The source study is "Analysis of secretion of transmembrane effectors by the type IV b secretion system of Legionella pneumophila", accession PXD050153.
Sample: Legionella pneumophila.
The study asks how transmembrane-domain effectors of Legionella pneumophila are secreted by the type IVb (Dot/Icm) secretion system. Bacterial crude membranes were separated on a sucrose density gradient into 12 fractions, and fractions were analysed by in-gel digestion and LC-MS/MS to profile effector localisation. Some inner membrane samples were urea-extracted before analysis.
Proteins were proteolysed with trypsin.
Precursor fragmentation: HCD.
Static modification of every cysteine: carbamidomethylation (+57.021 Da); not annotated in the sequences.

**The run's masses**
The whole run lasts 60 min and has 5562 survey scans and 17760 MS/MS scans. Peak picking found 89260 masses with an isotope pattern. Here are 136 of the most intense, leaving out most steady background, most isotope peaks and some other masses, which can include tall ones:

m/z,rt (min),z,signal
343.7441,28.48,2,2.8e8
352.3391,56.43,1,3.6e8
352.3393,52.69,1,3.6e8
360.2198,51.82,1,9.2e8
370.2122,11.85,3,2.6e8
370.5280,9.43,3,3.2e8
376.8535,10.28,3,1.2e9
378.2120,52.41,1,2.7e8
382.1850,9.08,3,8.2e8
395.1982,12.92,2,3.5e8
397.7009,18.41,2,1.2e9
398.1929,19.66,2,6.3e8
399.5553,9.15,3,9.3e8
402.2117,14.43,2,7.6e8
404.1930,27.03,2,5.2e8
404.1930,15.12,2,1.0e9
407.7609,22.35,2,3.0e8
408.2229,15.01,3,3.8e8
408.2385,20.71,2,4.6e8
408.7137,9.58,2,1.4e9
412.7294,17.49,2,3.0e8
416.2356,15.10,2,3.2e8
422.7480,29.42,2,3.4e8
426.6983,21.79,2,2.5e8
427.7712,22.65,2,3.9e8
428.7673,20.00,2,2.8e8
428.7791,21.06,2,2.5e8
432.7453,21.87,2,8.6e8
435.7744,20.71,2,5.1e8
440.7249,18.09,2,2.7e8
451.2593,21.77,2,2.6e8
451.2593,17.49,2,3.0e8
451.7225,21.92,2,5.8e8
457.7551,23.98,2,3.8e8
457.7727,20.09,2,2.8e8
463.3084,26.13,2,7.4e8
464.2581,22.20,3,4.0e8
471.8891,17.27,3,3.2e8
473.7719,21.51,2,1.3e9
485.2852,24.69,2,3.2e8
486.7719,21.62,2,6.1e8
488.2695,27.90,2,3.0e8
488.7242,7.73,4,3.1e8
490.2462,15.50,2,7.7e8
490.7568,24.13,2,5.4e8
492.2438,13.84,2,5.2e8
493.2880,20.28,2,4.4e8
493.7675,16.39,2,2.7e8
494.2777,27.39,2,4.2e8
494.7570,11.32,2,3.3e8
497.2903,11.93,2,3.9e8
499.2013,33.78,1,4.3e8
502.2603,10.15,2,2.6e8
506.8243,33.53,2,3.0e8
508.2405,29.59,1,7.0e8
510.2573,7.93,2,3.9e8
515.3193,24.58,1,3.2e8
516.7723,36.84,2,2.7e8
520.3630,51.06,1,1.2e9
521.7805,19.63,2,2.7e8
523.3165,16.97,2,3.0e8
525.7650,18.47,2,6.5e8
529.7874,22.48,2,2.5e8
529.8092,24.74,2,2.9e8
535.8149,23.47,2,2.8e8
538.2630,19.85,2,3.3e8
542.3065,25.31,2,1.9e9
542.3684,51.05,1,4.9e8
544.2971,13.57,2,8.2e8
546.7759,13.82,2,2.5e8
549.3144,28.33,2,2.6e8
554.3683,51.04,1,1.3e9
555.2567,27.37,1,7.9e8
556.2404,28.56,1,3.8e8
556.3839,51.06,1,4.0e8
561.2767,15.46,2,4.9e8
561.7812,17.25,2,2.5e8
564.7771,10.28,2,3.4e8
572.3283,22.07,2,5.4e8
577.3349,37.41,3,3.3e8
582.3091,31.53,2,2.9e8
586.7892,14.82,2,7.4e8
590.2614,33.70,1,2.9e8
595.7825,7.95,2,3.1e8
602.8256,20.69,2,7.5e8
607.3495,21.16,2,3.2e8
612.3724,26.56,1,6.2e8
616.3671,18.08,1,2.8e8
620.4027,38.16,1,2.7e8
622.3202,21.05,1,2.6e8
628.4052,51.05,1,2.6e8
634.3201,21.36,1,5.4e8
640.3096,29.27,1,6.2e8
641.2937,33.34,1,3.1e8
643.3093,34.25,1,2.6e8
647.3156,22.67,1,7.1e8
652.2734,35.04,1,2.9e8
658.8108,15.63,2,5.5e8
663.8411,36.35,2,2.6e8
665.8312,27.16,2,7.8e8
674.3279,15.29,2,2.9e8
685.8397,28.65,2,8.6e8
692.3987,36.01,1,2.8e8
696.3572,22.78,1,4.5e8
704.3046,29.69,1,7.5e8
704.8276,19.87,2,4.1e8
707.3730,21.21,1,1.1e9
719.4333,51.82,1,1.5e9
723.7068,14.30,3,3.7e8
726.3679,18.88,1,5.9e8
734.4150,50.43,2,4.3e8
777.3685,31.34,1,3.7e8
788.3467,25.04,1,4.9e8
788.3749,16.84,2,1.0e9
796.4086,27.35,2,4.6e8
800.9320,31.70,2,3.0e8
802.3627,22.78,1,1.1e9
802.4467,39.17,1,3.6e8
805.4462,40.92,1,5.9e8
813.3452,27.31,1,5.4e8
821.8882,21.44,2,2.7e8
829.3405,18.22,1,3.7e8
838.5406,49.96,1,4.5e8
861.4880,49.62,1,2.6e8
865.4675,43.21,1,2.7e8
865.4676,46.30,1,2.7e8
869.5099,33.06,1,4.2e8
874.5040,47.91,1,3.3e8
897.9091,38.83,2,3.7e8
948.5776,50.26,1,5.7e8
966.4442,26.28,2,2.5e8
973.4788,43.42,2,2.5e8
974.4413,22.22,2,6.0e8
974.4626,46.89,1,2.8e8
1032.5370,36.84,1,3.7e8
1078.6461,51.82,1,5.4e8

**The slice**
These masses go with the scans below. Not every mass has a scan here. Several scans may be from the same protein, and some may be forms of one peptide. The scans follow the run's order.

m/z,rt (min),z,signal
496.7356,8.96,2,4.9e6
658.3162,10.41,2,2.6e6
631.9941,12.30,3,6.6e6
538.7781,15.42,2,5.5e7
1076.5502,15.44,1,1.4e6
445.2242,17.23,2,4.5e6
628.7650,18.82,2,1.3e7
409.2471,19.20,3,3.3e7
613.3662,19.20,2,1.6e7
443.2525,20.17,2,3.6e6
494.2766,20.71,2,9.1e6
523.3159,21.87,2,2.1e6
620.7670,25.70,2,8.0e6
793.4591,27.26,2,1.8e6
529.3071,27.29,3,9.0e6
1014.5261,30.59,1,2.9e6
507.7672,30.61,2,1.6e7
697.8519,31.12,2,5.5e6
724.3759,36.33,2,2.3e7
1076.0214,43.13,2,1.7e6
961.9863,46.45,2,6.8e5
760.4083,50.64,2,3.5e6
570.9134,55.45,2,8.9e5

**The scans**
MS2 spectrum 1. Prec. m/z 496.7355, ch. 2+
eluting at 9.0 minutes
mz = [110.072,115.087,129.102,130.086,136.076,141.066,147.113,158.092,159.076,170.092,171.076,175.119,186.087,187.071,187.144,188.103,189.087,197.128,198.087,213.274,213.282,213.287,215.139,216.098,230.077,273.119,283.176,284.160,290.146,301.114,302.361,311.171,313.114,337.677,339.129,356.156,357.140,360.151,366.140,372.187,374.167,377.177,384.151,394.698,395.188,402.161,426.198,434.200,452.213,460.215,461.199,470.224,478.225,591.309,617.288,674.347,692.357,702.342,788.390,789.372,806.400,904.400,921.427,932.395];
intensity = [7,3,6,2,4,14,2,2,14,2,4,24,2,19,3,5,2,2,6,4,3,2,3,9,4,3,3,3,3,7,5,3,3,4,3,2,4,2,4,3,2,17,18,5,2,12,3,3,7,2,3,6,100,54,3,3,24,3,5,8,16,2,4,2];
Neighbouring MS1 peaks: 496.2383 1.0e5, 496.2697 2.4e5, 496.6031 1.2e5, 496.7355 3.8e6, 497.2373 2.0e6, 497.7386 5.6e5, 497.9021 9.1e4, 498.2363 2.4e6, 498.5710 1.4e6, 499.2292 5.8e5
Top hit: ADNTITSDR
Chance of being right: 99%
Interpreted peaks: y(1) 175.119; y(2) 290.146; y(3) 377.177; y(4) 478.225; y(5) 591.309; y(6) 692.357; y(7) 806.400; y(8) 921.427; b(2) 187.071; b(3) 301.114; b(4) 402.161; y(1)-17 158.092; y(3)-17 360.151; y(4)-18 460.215; y(4)-17 461.199; y(6)-18 674.347; y(6)-18^2 337.677; y(7)-18 788.390; y(7)-17 789.372; y(7)-18^2 394.698; y(7)-17^2 395.188; y(8)-17 904.400; y(8)-18^2 452.213; b(4)-18 384.151; a(2) 159.076; a(3) 273.119; a(4) 374.167; int. TS-18 171.076; int. TI-28 187.144; int. NT-28 188.103; int. TS 189.087; int. TI-18 197.128; int. NT-18 198.087; int. TI 215.139; int. NT 216.098; int. DN 230.077

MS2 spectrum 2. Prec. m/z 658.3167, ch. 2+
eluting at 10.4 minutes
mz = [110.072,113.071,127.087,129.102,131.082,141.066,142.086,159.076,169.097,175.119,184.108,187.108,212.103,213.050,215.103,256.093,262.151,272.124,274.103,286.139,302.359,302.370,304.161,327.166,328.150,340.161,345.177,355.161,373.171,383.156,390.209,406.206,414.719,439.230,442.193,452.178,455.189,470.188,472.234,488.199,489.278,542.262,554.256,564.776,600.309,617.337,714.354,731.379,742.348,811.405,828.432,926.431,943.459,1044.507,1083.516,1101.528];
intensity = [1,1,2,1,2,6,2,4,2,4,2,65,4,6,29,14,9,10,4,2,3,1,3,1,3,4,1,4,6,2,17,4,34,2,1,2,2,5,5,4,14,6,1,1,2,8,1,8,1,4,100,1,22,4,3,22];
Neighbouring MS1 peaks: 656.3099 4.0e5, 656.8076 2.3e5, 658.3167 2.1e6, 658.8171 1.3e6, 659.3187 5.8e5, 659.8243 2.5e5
Top hit: DVGTDPNQVQSR
Chance of being right: 99%
Interpreted peaks: y(1) 175.119; y(2) 262.151; y(3) 390.209; y(4) 489.278; y(5) 617.337; y(6) 731.379; y(7) 828.432; y(7)^2 414.719; y(8) 943.459; y(8)^2 472.234; y(9) 1044.507; y(10) 1101.528; b(2) 215.103; b(3) 272.124; b(4) 373.171; b(5) 488.199; y(5)-17 600.309; y(6)-17 714.354; y(7)-17 811.405; y(7)-17^2 406.206; y(10)-18 1083.516; y(10)-18^2 542.262; b(4)-18 355.161; b(5)-18 470.188; a(2) 187.108; a(4) 345.177; int. GT-28 131.082; int. GT-18 141.066; int. GT 159.076; int. PN-28 184.108; int. PN 212.103; int. GTD-18 256.093; int. GTD 274.103; int. PNQ 340.161; int. PNQV 439.230; int. DPNQ 455.189

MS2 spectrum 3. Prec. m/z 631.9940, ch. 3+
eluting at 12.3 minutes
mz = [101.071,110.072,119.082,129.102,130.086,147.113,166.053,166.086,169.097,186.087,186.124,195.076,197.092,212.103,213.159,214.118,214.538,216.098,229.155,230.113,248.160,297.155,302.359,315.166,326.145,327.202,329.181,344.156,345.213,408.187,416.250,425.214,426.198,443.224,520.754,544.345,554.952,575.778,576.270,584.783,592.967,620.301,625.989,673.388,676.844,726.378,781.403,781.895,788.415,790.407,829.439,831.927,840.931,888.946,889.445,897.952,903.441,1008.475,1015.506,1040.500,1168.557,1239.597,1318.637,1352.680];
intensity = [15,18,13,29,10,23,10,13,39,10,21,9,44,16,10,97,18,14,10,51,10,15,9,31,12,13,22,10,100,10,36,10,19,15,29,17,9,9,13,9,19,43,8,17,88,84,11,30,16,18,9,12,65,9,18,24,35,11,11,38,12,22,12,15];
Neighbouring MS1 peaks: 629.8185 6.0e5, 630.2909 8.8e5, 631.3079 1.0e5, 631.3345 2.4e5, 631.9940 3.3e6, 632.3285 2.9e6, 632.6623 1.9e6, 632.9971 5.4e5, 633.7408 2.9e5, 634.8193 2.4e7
Top hit: no peptide assigned

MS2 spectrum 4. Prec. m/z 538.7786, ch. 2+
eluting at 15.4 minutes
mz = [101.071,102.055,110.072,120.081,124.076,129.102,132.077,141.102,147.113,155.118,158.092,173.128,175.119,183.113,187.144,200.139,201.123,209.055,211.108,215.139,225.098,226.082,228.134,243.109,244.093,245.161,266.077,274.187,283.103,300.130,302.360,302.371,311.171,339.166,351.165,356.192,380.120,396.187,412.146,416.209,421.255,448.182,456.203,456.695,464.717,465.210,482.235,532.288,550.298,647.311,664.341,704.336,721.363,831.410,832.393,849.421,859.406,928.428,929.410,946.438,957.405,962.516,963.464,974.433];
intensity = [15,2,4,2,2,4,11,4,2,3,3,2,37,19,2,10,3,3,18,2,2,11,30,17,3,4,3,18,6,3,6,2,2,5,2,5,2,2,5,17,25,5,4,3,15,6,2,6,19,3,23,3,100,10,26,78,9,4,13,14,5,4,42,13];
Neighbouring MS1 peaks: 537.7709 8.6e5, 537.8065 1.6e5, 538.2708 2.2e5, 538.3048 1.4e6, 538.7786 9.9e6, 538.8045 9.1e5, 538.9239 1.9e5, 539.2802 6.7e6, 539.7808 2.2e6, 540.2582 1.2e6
Top hit: INQGNEFVR
Chance of being right: 99%
Interpreted peaks: y(1) 175.119; y(2) 274.187; y(3) 421.255; y(4) 550.298; y(5) 664.341; y(6) 721.363; y(7) 849.421; y(8) 963.464; y(8)^2 482.235; b(2) 228.134; b(3) 356.192; y(1)-17 158.092; y(4)-18 532.288; y(5)-17 647.311; y(6)-17 704.336; y(7)-18 831.410; y(7)-17 832.393; y(7)-18^2 416.209; y(8)-17 946.438; b(2)-17 211.108; b(3)-17 339.166; b(4)-17 396.187; a(2) 200.139; int. NE-18 226.082; int. NQ 243.109; int. NE 244.093; int. NQG 300.130; int. GNEF 448.182; Imm-Q 101.071; Imm-E 102.055; Imm-F 120.081

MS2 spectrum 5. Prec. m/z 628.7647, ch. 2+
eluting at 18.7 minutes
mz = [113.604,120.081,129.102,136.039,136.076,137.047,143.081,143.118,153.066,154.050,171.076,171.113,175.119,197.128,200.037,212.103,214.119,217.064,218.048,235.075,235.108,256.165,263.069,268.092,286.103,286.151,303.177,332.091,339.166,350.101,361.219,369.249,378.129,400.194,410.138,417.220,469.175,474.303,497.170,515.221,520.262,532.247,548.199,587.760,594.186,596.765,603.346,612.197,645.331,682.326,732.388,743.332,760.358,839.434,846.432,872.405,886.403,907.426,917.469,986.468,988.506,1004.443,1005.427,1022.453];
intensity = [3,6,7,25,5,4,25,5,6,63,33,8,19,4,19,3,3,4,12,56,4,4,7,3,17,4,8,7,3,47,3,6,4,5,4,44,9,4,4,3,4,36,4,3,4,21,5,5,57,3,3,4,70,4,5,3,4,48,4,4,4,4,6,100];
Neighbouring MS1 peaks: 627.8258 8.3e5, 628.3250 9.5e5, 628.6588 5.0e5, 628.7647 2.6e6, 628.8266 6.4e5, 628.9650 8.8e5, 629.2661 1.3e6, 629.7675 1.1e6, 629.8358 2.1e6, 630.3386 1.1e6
Top hit: SM[+15.9949]DFDLDNQR
Chance of being right: 99%
Interpreted peaks: y(1) 175.119; y(2) 303.177; y(3) 417.220; y(4) 532.247; y(5) 645.331; y(6) 760.358; y(7) 907.426; y(8) 1022.453; b(2) 235.075; b(3) 350.101; b(4) 497.170; b(5) 612.197; y(2)-17 286.151; y(3)-17 400.194; y(4)-17 515.221; y(6)-17 743.332; y(8)-18 1004.443; y(8)-17 1005.427; b(2)-64 171.076; b(2)-18 217.064; b(3)-64 286.103; b(3)-18 332.091; b(5)-64 548.199; b(5)-18 594.186; a(4) 469.175; precursor-64^2 596.765; int. M[+15.9949]D 263.069; int. DFD 378.129; int. M[+15.9949]DF 410.138; Imm-F 120.081

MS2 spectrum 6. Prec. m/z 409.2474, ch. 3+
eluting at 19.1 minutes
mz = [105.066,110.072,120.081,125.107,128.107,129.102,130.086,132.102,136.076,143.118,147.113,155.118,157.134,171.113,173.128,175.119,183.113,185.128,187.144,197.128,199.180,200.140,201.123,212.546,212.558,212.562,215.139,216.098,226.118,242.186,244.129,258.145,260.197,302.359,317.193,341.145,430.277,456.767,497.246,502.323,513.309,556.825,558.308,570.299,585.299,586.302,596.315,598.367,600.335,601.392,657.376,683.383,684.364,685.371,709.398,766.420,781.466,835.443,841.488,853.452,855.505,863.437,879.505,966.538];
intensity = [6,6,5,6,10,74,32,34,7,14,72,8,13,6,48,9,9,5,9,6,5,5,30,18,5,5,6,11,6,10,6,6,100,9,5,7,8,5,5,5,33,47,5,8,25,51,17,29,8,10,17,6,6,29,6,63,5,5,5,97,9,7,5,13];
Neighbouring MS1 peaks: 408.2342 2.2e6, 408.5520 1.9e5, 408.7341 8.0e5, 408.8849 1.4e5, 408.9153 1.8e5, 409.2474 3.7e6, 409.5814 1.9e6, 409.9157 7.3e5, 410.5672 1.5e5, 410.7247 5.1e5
Top hit: LSGIVRPQDIK
Chance of being right: 99%
Interpreted peaks: y(1) 147.113; y(2) 260.197; y(5) 600.335; y(7) 855.505; y(9)^2 513.309; y(10)^2 556.825; b(2) 201.123; b(3) 258.145; b(9) 966.538; y(1)-18 129.102; y(1)-17 130.086; y(2)-18 242.186; b(2)-18 183.113; a(2) 173.128; int. PQD 341.145; int. RPQD 497.246

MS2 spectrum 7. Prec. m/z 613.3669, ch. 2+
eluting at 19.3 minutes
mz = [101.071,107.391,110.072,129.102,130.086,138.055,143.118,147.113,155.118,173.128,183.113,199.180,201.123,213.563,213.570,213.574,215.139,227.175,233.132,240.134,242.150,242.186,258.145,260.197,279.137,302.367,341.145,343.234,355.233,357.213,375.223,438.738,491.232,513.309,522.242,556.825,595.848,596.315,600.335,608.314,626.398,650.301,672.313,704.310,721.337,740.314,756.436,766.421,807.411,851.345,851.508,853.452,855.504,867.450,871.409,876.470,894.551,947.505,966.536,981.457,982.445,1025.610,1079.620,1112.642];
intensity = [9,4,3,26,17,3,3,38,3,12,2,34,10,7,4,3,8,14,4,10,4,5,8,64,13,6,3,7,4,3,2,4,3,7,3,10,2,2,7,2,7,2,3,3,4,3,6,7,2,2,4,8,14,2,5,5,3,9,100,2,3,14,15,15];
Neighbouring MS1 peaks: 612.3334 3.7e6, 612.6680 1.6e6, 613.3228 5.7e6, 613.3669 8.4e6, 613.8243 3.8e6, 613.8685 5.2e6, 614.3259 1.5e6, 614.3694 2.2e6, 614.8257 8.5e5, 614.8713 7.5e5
Same neutral mass as scan 6, in a different charge state and at about the same time. Shared peaks include that scan's b(3), b(9), y(1), y(2), y(5), y(7), y(9)^2 and y(10)^2.
Top hit: LSGIVRPQDIK
Chance of being right: 99%
Interpreted peaks: y(1) 147.113; y(2) 260.197; y(3) 375.223; y(5) 600.335; y(6) 756.436; y(7) 855.504; y(9) 1025.610; y(9)^2 513.309; y(10) 1112.642; y(10)^2 556.825; b(2) 201.123; b(3) 258.145; b(6) 626.398; b(8) 851.508; b(9) 966.536; b(10) 1079.620; y(1)-18 129.102; y(1)-17 130.086; y(2)-18 242.186; y(3)-18 357.213; b(2)-18 183.113; b(3)-18 240.134; a(2) 173.128; int. PQD 341.145; Imm-Q 101.071

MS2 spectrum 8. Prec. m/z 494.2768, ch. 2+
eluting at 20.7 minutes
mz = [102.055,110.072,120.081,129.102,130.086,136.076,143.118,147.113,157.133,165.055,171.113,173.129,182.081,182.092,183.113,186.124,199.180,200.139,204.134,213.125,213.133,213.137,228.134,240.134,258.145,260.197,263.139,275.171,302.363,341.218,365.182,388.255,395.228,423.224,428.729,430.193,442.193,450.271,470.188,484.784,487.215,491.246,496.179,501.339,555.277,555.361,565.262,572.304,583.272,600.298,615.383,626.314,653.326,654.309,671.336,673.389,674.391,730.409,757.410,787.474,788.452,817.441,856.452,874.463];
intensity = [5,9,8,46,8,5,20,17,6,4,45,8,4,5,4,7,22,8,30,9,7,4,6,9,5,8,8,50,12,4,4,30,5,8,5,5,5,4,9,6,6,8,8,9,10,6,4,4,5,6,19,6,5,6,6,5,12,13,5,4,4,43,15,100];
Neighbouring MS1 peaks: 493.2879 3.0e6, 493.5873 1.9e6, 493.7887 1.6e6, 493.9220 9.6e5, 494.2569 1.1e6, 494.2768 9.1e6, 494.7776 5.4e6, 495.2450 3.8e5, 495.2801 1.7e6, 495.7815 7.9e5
Top hit: LGSDNLLAGK
Chance of being right: 99%
Interpreted peaks: y(1) 147.113; y(2) 204.134; y(3) 275.171; y(4) 388.255; y(5) 501.339; y(6) 615.383; y(7) 730.409; y(8) 817.441; y(9) 874.463; b(2) 171.113; b(3) 258.145; b(5) 487.215; b(6) 600.298; y(1)-18 129.102; y(1)-17 130.086; y(2)-18 186.124; y(9)-18 856.452; y(9)-18^2 428.729; b(3)-18 240.134; b(5)-17 470.188; b(6)-17 583.272; a(2) 143.118; a(6) 572.304; int. NL-28 200.139; int. NL 228.134; int. NLL 341.218; int. SDNL 430.193

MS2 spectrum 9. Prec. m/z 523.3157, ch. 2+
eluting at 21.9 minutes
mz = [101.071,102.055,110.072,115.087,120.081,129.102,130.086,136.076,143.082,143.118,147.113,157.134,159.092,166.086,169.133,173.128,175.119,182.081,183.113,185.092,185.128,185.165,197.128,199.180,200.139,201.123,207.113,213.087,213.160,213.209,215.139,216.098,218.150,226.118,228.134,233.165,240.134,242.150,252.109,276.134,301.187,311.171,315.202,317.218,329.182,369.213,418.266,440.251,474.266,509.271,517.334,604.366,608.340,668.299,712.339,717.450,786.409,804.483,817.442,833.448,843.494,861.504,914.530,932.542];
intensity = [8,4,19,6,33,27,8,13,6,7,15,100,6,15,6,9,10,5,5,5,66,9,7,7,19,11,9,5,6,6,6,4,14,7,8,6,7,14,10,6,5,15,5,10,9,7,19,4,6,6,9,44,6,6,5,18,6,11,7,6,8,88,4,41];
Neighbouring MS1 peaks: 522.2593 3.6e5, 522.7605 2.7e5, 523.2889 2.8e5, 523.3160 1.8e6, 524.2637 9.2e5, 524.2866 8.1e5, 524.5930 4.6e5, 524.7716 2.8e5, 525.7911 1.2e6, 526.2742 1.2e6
Top hit: LAGSISVTVAK
Chance of being right: 99%
Interpreted peaks: y(1) 147.113; y(2) 218.150; y(3) 317.218; y(4) 418.266; y(5) 517.334; y(6) 604.366; y(7) 717.450; y(8) 804.483; y(9) 861.504; y(10) 932.542; b(2) 185.128; b(3) 242.150; b(4) 329.182; y(1)-18 129.102; y(1)-17 130.086; y(2)-18 200.139; y(2)-17 201.123; y(9)-18 843.494; y(10)-18 914.530; b(4)-18 311.171; a(2) 157.134; a(4) 301.187; int. AGS 216.098

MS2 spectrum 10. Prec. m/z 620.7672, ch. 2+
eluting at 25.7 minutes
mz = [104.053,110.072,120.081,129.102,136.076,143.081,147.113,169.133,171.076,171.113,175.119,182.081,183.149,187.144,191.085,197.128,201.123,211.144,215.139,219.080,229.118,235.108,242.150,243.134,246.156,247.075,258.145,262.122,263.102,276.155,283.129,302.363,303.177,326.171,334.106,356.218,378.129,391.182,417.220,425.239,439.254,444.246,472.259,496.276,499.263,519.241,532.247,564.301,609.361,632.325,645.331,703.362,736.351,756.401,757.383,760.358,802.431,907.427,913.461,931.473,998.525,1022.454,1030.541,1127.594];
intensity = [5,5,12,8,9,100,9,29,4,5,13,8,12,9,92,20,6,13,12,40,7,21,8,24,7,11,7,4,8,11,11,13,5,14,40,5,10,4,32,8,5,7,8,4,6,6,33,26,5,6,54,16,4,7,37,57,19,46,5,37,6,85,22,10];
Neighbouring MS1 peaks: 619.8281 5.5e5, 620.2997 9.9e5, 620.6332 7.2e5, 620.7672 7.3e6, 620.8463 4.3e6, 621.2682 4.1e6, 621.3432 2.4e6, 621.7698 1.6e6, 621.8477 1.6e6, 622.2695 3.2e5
Compared with scan 5, the neutral mass is about 15.99 Da lighter. Shared peaks include scan 5's y(1), y(2), y(3), y(4), y(5), y(6), y(7) and y(8). Moved by the same mass: scan 5's b(2) to 219.080, b(3) to 334.106.
Top hit: SMDFDLDNQR
Chance of being right: 99%
Interpreted peaks: y(1) 175.119; y(2) 303.177; y(3) 417.220; y(4) 532.247; y(5) 645.331; y(6) 760.358; y(7) 907.427; y(8) 1022.454; b(2) 219.080; b(3) 334.106; a(2) 191.085; int. DL-28 201.123; int. DL 229.118; int. DF-28 235.108; int. MD 247.075; int. DF 263.102; int. DFD 378.129; Imm-M 104.053; Imm-F 120.081

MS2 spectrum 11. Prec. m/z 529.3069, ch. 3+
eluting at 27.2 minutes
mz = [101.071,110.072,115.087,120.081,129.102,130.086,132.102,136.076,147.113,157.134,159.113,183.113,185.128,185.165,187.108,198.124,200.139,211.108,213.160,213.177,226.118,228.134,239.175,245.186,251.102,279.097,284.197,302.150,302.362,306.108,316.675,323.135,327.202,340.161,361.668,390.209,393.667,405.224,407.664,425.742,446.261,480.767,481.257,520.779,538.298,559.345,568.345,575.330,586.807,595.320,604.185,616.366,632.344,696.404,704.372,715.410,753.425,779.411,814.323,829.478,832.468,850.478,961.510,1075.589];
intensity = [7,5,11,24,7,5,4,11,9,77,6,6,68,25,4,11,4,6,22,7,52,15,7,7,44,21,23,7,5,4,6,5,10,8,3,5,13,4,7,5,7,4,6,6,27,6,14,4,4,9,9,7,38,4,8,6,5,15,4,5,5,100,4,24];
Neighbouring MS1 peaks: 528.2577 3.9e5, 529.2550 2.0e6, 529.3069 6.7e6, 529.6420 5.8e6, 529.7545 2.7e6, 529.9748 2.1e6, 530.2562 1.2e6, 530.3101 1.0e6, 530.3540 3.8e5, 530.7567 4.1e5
Top hit: ALVLNPQPGHIGLEK
Chance of being right: 99%
Interpreted peaks: y(1) 147.113; y(4) 446.261; y(5) 559.345; y(6) 696.404; y(7) 753.425; y(8) 850.478; y(8)^2 425.742; y(10) 1075.589; y(10)^2 538.298; y(11)^2 595.320; b(2) 185.128; b(3) 284.197; y(1)-18 129.102; y(1)-17 130.086; y(8)-18 832.468; y(9)-17 961.510; y(9)-18^2 480.767; y(9)-17^2 481.257; y(11)-17^2 586.807; a(2) 157.134; int. LV-28 185.165; int. PQ-28 198.124; int. LN-28 200.139; int. LV 213.160; int. PQ 226.118; int. LN 228.134; int. VLN 327.202; int. NPQ 340.161; int. PGHI 405.224; int. PGHIGL 575.330; Imm-Q 101.071; Imm-H 110.072

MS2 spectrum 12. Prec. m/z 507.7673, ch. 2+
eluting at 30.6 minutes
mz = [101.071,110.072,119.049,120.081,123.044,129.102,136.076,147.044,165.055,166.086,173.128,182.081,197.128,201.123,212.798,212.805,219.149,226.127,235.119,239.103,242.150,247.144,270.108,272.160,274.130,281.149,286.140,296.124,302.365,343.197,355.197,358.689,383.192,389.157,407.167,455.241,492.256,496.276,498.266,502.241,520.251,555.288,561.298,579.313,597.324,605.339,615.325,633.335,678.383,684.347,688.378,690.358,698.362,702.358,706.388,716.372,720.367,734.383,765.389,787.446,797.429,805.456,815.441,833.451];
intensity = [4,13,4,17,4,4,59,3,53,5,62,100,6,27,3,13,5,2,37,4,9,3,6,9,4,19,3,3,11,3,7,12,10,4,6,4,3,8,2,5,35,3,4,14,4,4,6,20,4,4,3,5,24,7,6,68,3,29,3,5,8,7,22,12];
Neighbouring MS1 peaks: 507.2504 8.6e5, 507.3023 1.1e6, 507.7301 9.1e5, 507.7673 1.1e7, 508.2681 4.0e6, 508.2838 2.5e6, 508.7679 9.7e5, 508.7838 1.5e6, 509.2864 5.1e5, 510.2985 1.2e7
Top hit: HPGDILTVY
Chance of being right: 99%
Interpreted peaks: y(1) 182.081; y(2) 281.149; b(2) 235.119; b(4) 407.167; b(5) 520.251; b(6) 633.335; b(7) 734.383; b(8) 833.451; b(3)-18 274.130; b(4)-18 389.157; b(5)-18 502.241; b(6)-18 615.325; b(7)-18 716.372; b(7)-18^2 358.689; b(8)-18 815.441; a(5) 492.256; a(6) 605.339; a(7) 706.388; a(8) 805.456; int. TV-28 173.128; int. TV 201.123; int. PGD 270.108; int. GDI 286.140; int. PGDI 383.192; int. PGDIL 496.276; int. PGDILT 597.324; Imm-H 110.072; Imm-Y 136.076

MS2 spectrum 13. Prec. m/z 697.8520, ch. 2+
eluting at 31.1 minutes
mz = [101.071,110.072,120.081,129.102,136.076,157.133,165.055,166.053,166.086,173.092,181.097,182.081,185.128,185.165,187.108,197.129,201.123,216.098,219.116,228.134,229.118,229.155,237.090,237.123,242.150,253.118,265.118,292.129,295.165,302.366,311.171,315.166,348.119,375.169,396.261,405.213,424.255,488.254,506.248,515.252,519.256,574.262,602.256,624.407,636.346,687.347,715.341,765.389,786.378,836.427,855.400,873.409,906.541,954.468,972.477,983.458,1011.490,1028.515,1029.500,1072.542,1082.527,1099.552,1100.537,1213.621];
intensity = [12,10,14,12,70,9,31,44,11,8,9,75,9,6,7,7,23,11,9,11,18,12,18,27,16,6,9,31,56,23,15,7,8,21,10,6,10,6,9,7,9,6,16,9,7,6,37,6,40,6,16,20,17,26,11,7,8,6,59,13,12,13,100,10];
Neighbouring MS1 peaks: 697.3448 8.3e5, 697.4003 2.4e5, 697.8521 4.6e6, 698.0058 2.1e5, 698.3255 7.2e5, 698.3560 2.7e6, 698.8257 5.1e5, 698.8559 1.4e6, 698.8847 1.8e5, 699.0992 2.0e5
Top hit: YQLNPVNINTAM[+15.9949] picked at isotope +1
Chance of being right: 40%
Runners-up: something unlisted - 60%
Interpreted peaks: y(1) 166.053; y(2) 237.090; b(2) 292.129; b(3) 405.213; b(4) 519.256; y(2)-64 173.092; Imm-Q 101.071; Imm-Y 136.076

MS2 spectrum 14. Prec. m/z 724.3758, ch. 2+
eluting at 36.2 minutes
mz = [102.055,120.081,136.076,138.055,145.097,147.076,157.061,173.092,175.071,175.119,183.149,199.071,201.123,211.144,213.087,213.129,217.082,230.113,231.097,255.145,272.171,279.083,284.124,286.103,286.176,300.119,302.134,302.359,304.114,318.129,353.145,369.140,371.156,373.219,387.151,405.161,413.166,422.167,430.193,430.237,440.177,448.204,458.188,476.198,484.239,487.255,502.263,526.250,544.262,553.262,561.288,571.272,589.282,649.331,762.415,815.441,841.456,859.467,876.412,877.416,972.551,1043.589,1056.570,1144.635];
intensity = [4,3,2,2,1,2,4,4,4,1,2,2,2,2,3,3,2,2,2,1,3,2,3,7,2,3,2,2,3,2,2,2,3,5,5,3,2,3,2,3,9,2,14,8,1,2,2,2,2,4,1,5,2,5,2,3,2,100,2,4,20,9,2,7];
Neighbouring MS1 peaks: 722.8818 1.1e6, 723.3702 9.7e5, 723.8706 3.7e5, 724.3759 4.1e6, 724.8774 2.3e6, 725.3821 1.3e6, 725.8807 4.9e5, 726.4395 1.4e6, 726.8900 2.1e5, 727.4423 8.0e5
Top hit: SSETALPLFETPR
Chance of being right: 99%
Interpreted peaks: y(1) 175.119; y(2) 272.171; y(3) 373.219; y(4) 502.263; y(5) 649.331; y(6) 762.415; y(7) 859.467; y(7)^2 430.237; y(8) 972.551; y(9) 1043.589; y(10) 1144.635; b(2) 175.071; b(3) 304.114; b(4) 405.161; b(5) 476.198; b(6) 589.282; y(2)-17 255.145; y(7)-18 841.456; b(2)-18 157.061; b(3)-18 286.103; b(4)-18 387.151; b(5)-18 458.188; b(6)-18 571.272; a(2) 147.076; a(5) 448.204; a(6) 561.288; int. TA-28 145.097; int. TA 173.092; int. LP-28 183.149; int. SE-18 199.071; int. LP 211.144; int. ET-18 213.087; int. SE 217.082; int. ET 231.097; int. ETA-18 284.124; int. TAL 286.176; int. SET-18 300.119; int. ETA 302.134; int. SET 318.129; int. PLFE 487.255; Imm-E 102.055; Imm-F 120.081

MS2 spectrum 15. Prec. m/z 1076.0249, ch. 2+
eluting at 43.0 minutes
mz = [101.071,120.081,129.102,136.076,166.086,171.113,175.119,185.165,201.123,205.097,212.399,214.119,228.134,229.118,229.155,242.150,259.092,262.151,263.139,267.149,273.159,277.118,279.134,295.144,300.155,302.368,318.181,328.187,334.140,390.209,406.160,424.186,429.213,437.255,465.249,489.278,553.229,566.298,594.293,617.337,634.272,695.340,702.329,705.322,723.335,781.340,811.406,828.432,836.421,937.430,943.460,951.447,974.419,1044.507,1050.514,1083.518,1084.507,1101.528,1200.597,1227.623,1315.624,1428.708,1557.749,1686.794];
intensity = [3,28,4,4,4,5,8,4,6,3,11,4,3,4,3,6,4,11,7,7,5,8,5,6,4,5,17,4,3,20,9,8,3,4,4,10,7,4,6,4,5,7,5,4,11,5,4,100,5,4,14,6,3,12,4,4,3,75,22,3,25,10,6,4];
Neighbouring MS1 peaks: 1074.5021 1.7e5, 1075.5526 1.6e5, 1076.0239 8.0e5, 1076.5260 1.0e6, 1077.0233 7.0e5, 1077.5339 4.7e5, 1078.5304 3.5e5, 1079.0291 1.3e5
Compared with scan 2, this peptide measures about 835.42 Da heavier. Recurring here: scan 2's y(2), y(3), y(4), y(5), y(7), y(8), y(9) and y(10). Shifted by that mass: scan 2's b(2) to 1050.514 (b(9) here).
Top hit: GIFFEELDVGTDPNQVQSR
Chance of being right: 99%
Interpreted peaks: y(1) 175.119; y(2) 262.151; y(3) 390.209; y(4) 489.278; y(5) 617.337; y(7) 828.432; y(8) 943.460; y(9) 1044.507; y(10) 1101.528; y(11) 1200.597; y(12) 1315.624; y(13) 1428.708; y(14) 1557.749; y(15) 1686.794; b(2) 171.113; b(3) 318.181; b(4) 465.249; b(5) 594.293; b(6) 723.335; b(7) 836.421; b(8) 951.447; b(9) 1050.514; y(7)-17 811.406; y(10)-18 1083.518; y(10)-17 1084.507; b(6)-18 705.322; a(4) 437.255; a(5) 566.298; a(6) 695.340; int. LD-28 201.123; int. QV 228.134; int. LD 229.118; int. EE 259.092; int. FF-28 267.149; int. FE 277.118; int. FF 295.144; int. LDV 328.187; int. FEE 406.160; int. FFE 424.186; int. FFEE 553.229; Imm-Q 101.071; Imm-F 120.081

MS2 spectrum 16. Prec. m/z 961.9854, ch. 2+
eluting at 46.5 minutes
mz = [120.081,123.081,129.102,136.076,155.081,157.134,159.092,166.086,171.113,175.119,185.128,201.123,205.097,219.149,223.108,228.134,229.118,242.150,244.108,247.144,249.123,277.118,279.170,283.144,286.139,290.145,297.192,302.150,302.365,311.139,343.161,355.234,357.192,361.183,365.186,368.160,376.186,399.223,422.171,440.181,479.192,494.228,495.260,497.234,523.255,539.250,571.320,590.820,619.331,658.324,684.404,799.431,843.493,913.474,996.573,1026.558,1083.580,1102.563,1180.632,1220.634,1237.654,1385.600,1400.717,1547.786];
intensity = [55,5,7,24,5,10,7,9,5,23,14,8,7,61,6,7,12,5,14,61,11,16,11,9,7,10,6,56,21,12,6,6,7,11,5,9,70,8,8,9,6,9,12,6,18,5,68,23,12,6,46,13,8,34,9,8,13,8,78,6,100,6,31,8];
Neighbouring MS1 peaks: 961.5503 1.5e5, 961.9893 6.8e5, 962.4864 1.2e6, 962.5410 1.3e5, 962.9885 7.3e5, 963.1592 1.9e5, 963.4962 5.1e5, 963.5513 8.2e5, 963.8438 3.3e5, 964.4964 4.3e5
Top hit: FVEFYGPGLNDLPLADR
Chance of being right: 99%
Interpreted peaks: y(1) 175.119; y(2) 290.145; y(3) 361.183; y(5) 571.320; y(6) 684.404; y(7) 799.431; y(8) 913.474; y(9) 1026.558; y(10) 1083.580; y(11) 1180.632; y(11)^2 590.820; y(12) 1237.654; y(12)^2 619.331; y(13) 1400.717; y(14) 1547.786; b(2) 247.144; b(3) 376.186; b(4) 523.255; y(12)-17 1220.634; a(2) 219.149; a(4) 495.260; int. GP 155.081; int. LA-28 157.134; int. GL 171.113; int. LA 185.128; int. VE-28 201.123; int. LN 228.134; int. VE 229.118; int. EF-28 249.123; int. EF 277.118; int. FY-28 283.144; int. FY 311.139; int. LND 343.161; int. FYG 368.160; int. EFY-18 422.171; int. EFY 440.181; int. PGLND 497.234; int. VEFY 539.250; Imm-F 120.081; Imm-Y 136.076

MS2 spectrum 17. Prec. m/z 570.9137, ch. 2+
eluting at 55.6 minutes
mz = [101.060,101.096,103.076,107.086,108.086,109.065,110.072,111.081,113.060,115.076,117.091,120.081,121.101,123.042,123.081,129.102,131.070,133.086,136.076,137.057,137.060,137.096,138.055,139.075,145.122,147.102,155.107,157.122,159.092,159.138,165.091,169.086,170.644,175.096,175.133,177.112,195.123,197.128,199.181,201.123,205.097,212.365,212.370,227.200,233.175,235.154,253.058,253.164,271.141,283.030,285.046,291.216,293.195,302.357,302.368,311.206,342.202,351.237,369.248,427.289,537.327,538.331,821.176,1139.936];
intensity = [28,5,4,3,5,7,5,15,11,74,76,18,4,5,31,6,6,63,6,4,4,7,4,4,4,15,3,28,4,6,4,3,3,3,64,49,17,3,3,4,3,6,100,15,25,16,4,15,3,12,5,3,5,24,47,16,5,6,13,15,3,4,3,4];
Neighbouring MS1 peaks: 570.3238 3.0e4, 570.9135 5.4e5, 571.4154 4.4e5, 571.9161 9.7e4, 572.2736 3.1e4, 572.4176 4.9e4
Top hit: no confident match

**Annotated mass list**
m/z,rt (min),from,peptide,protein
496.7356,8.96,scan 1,ADNTITSDR,flgH
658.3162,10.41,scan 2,DVGTDPNQVQSR,Sugar ABC transporter substrate-binding protein (A0A2S6F7R0)
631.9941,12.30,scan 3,no label,-
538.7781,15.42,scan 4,INQGNEFVR,flgH
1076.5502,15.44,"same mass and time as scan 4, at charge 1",INQGNEFVR,flgH
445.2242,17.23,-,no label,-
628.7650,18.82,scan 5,SM[+15.9949]DFDLDNQR,flgH
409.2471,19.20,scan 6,LSGIVRPQDIK,flgH
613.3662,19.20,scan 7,LSGIVRPQDIK,flgH
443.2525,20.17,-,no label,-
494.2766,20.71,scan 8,LGSDNLLAGK,Sugar ABC transporter substrate-binding protein (A0A2S6F7R0)
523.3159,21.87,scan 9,LAGSISVTVAK,flgH
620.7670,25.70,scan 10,SMDFDLDNQR,flgH
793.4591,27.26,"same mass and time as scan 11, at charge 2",ALVLNPQPGHIGLEK,Sugar ABC transporter substrate-binding protein (A0A2S6F7R0)
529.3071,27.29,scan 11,ALVLNPQPGHIGLEK,Sugar ABC transporter substrate-binding protein (A0A2S6F7R0)
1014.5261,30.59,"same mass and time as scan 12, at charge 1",HPGDILTVY,flgH
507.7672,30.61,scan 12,HPGDILTVY,flgH
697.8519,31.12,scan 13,YQLNPVNINTAM[+15.9949] picked at isotope +1 (only a guess),"Sugar ABC transporter substrate-binding protein (A0A2S6F7R0), if the peptide is right"
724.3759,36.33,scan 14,SSETALPLFETPR,flgH
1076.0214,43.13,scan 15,GIFFEELDVGTDPNQVQSR,Sugar ABC transporter substrate-binding protein (A0A2S6F7R0)
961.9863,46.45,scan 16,FVEFYGPGLNDLPLADR,acn
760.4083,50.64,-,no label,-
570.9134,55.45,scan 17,no label,-

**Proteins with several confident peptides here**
- Scans 1, 4, 5, 6, 7, 9, 10, 12 and 14: 7 peptides of Flagellar L-ring protein (flgH, Q5ZW65). These scans cover residues 55-67, 70-78, 118-127, 141-151 and 168-196 of its 230 residues.
- Scans 2, 8, 11 and 15: 4 peptides of Sugar ABC transporter substrate-binding protein (C3928_01605, A0A2S6F7R0). These scans cover residues 127-136, 152-166 and 179-197 of its 294 residues. Scan 13 may belong here too.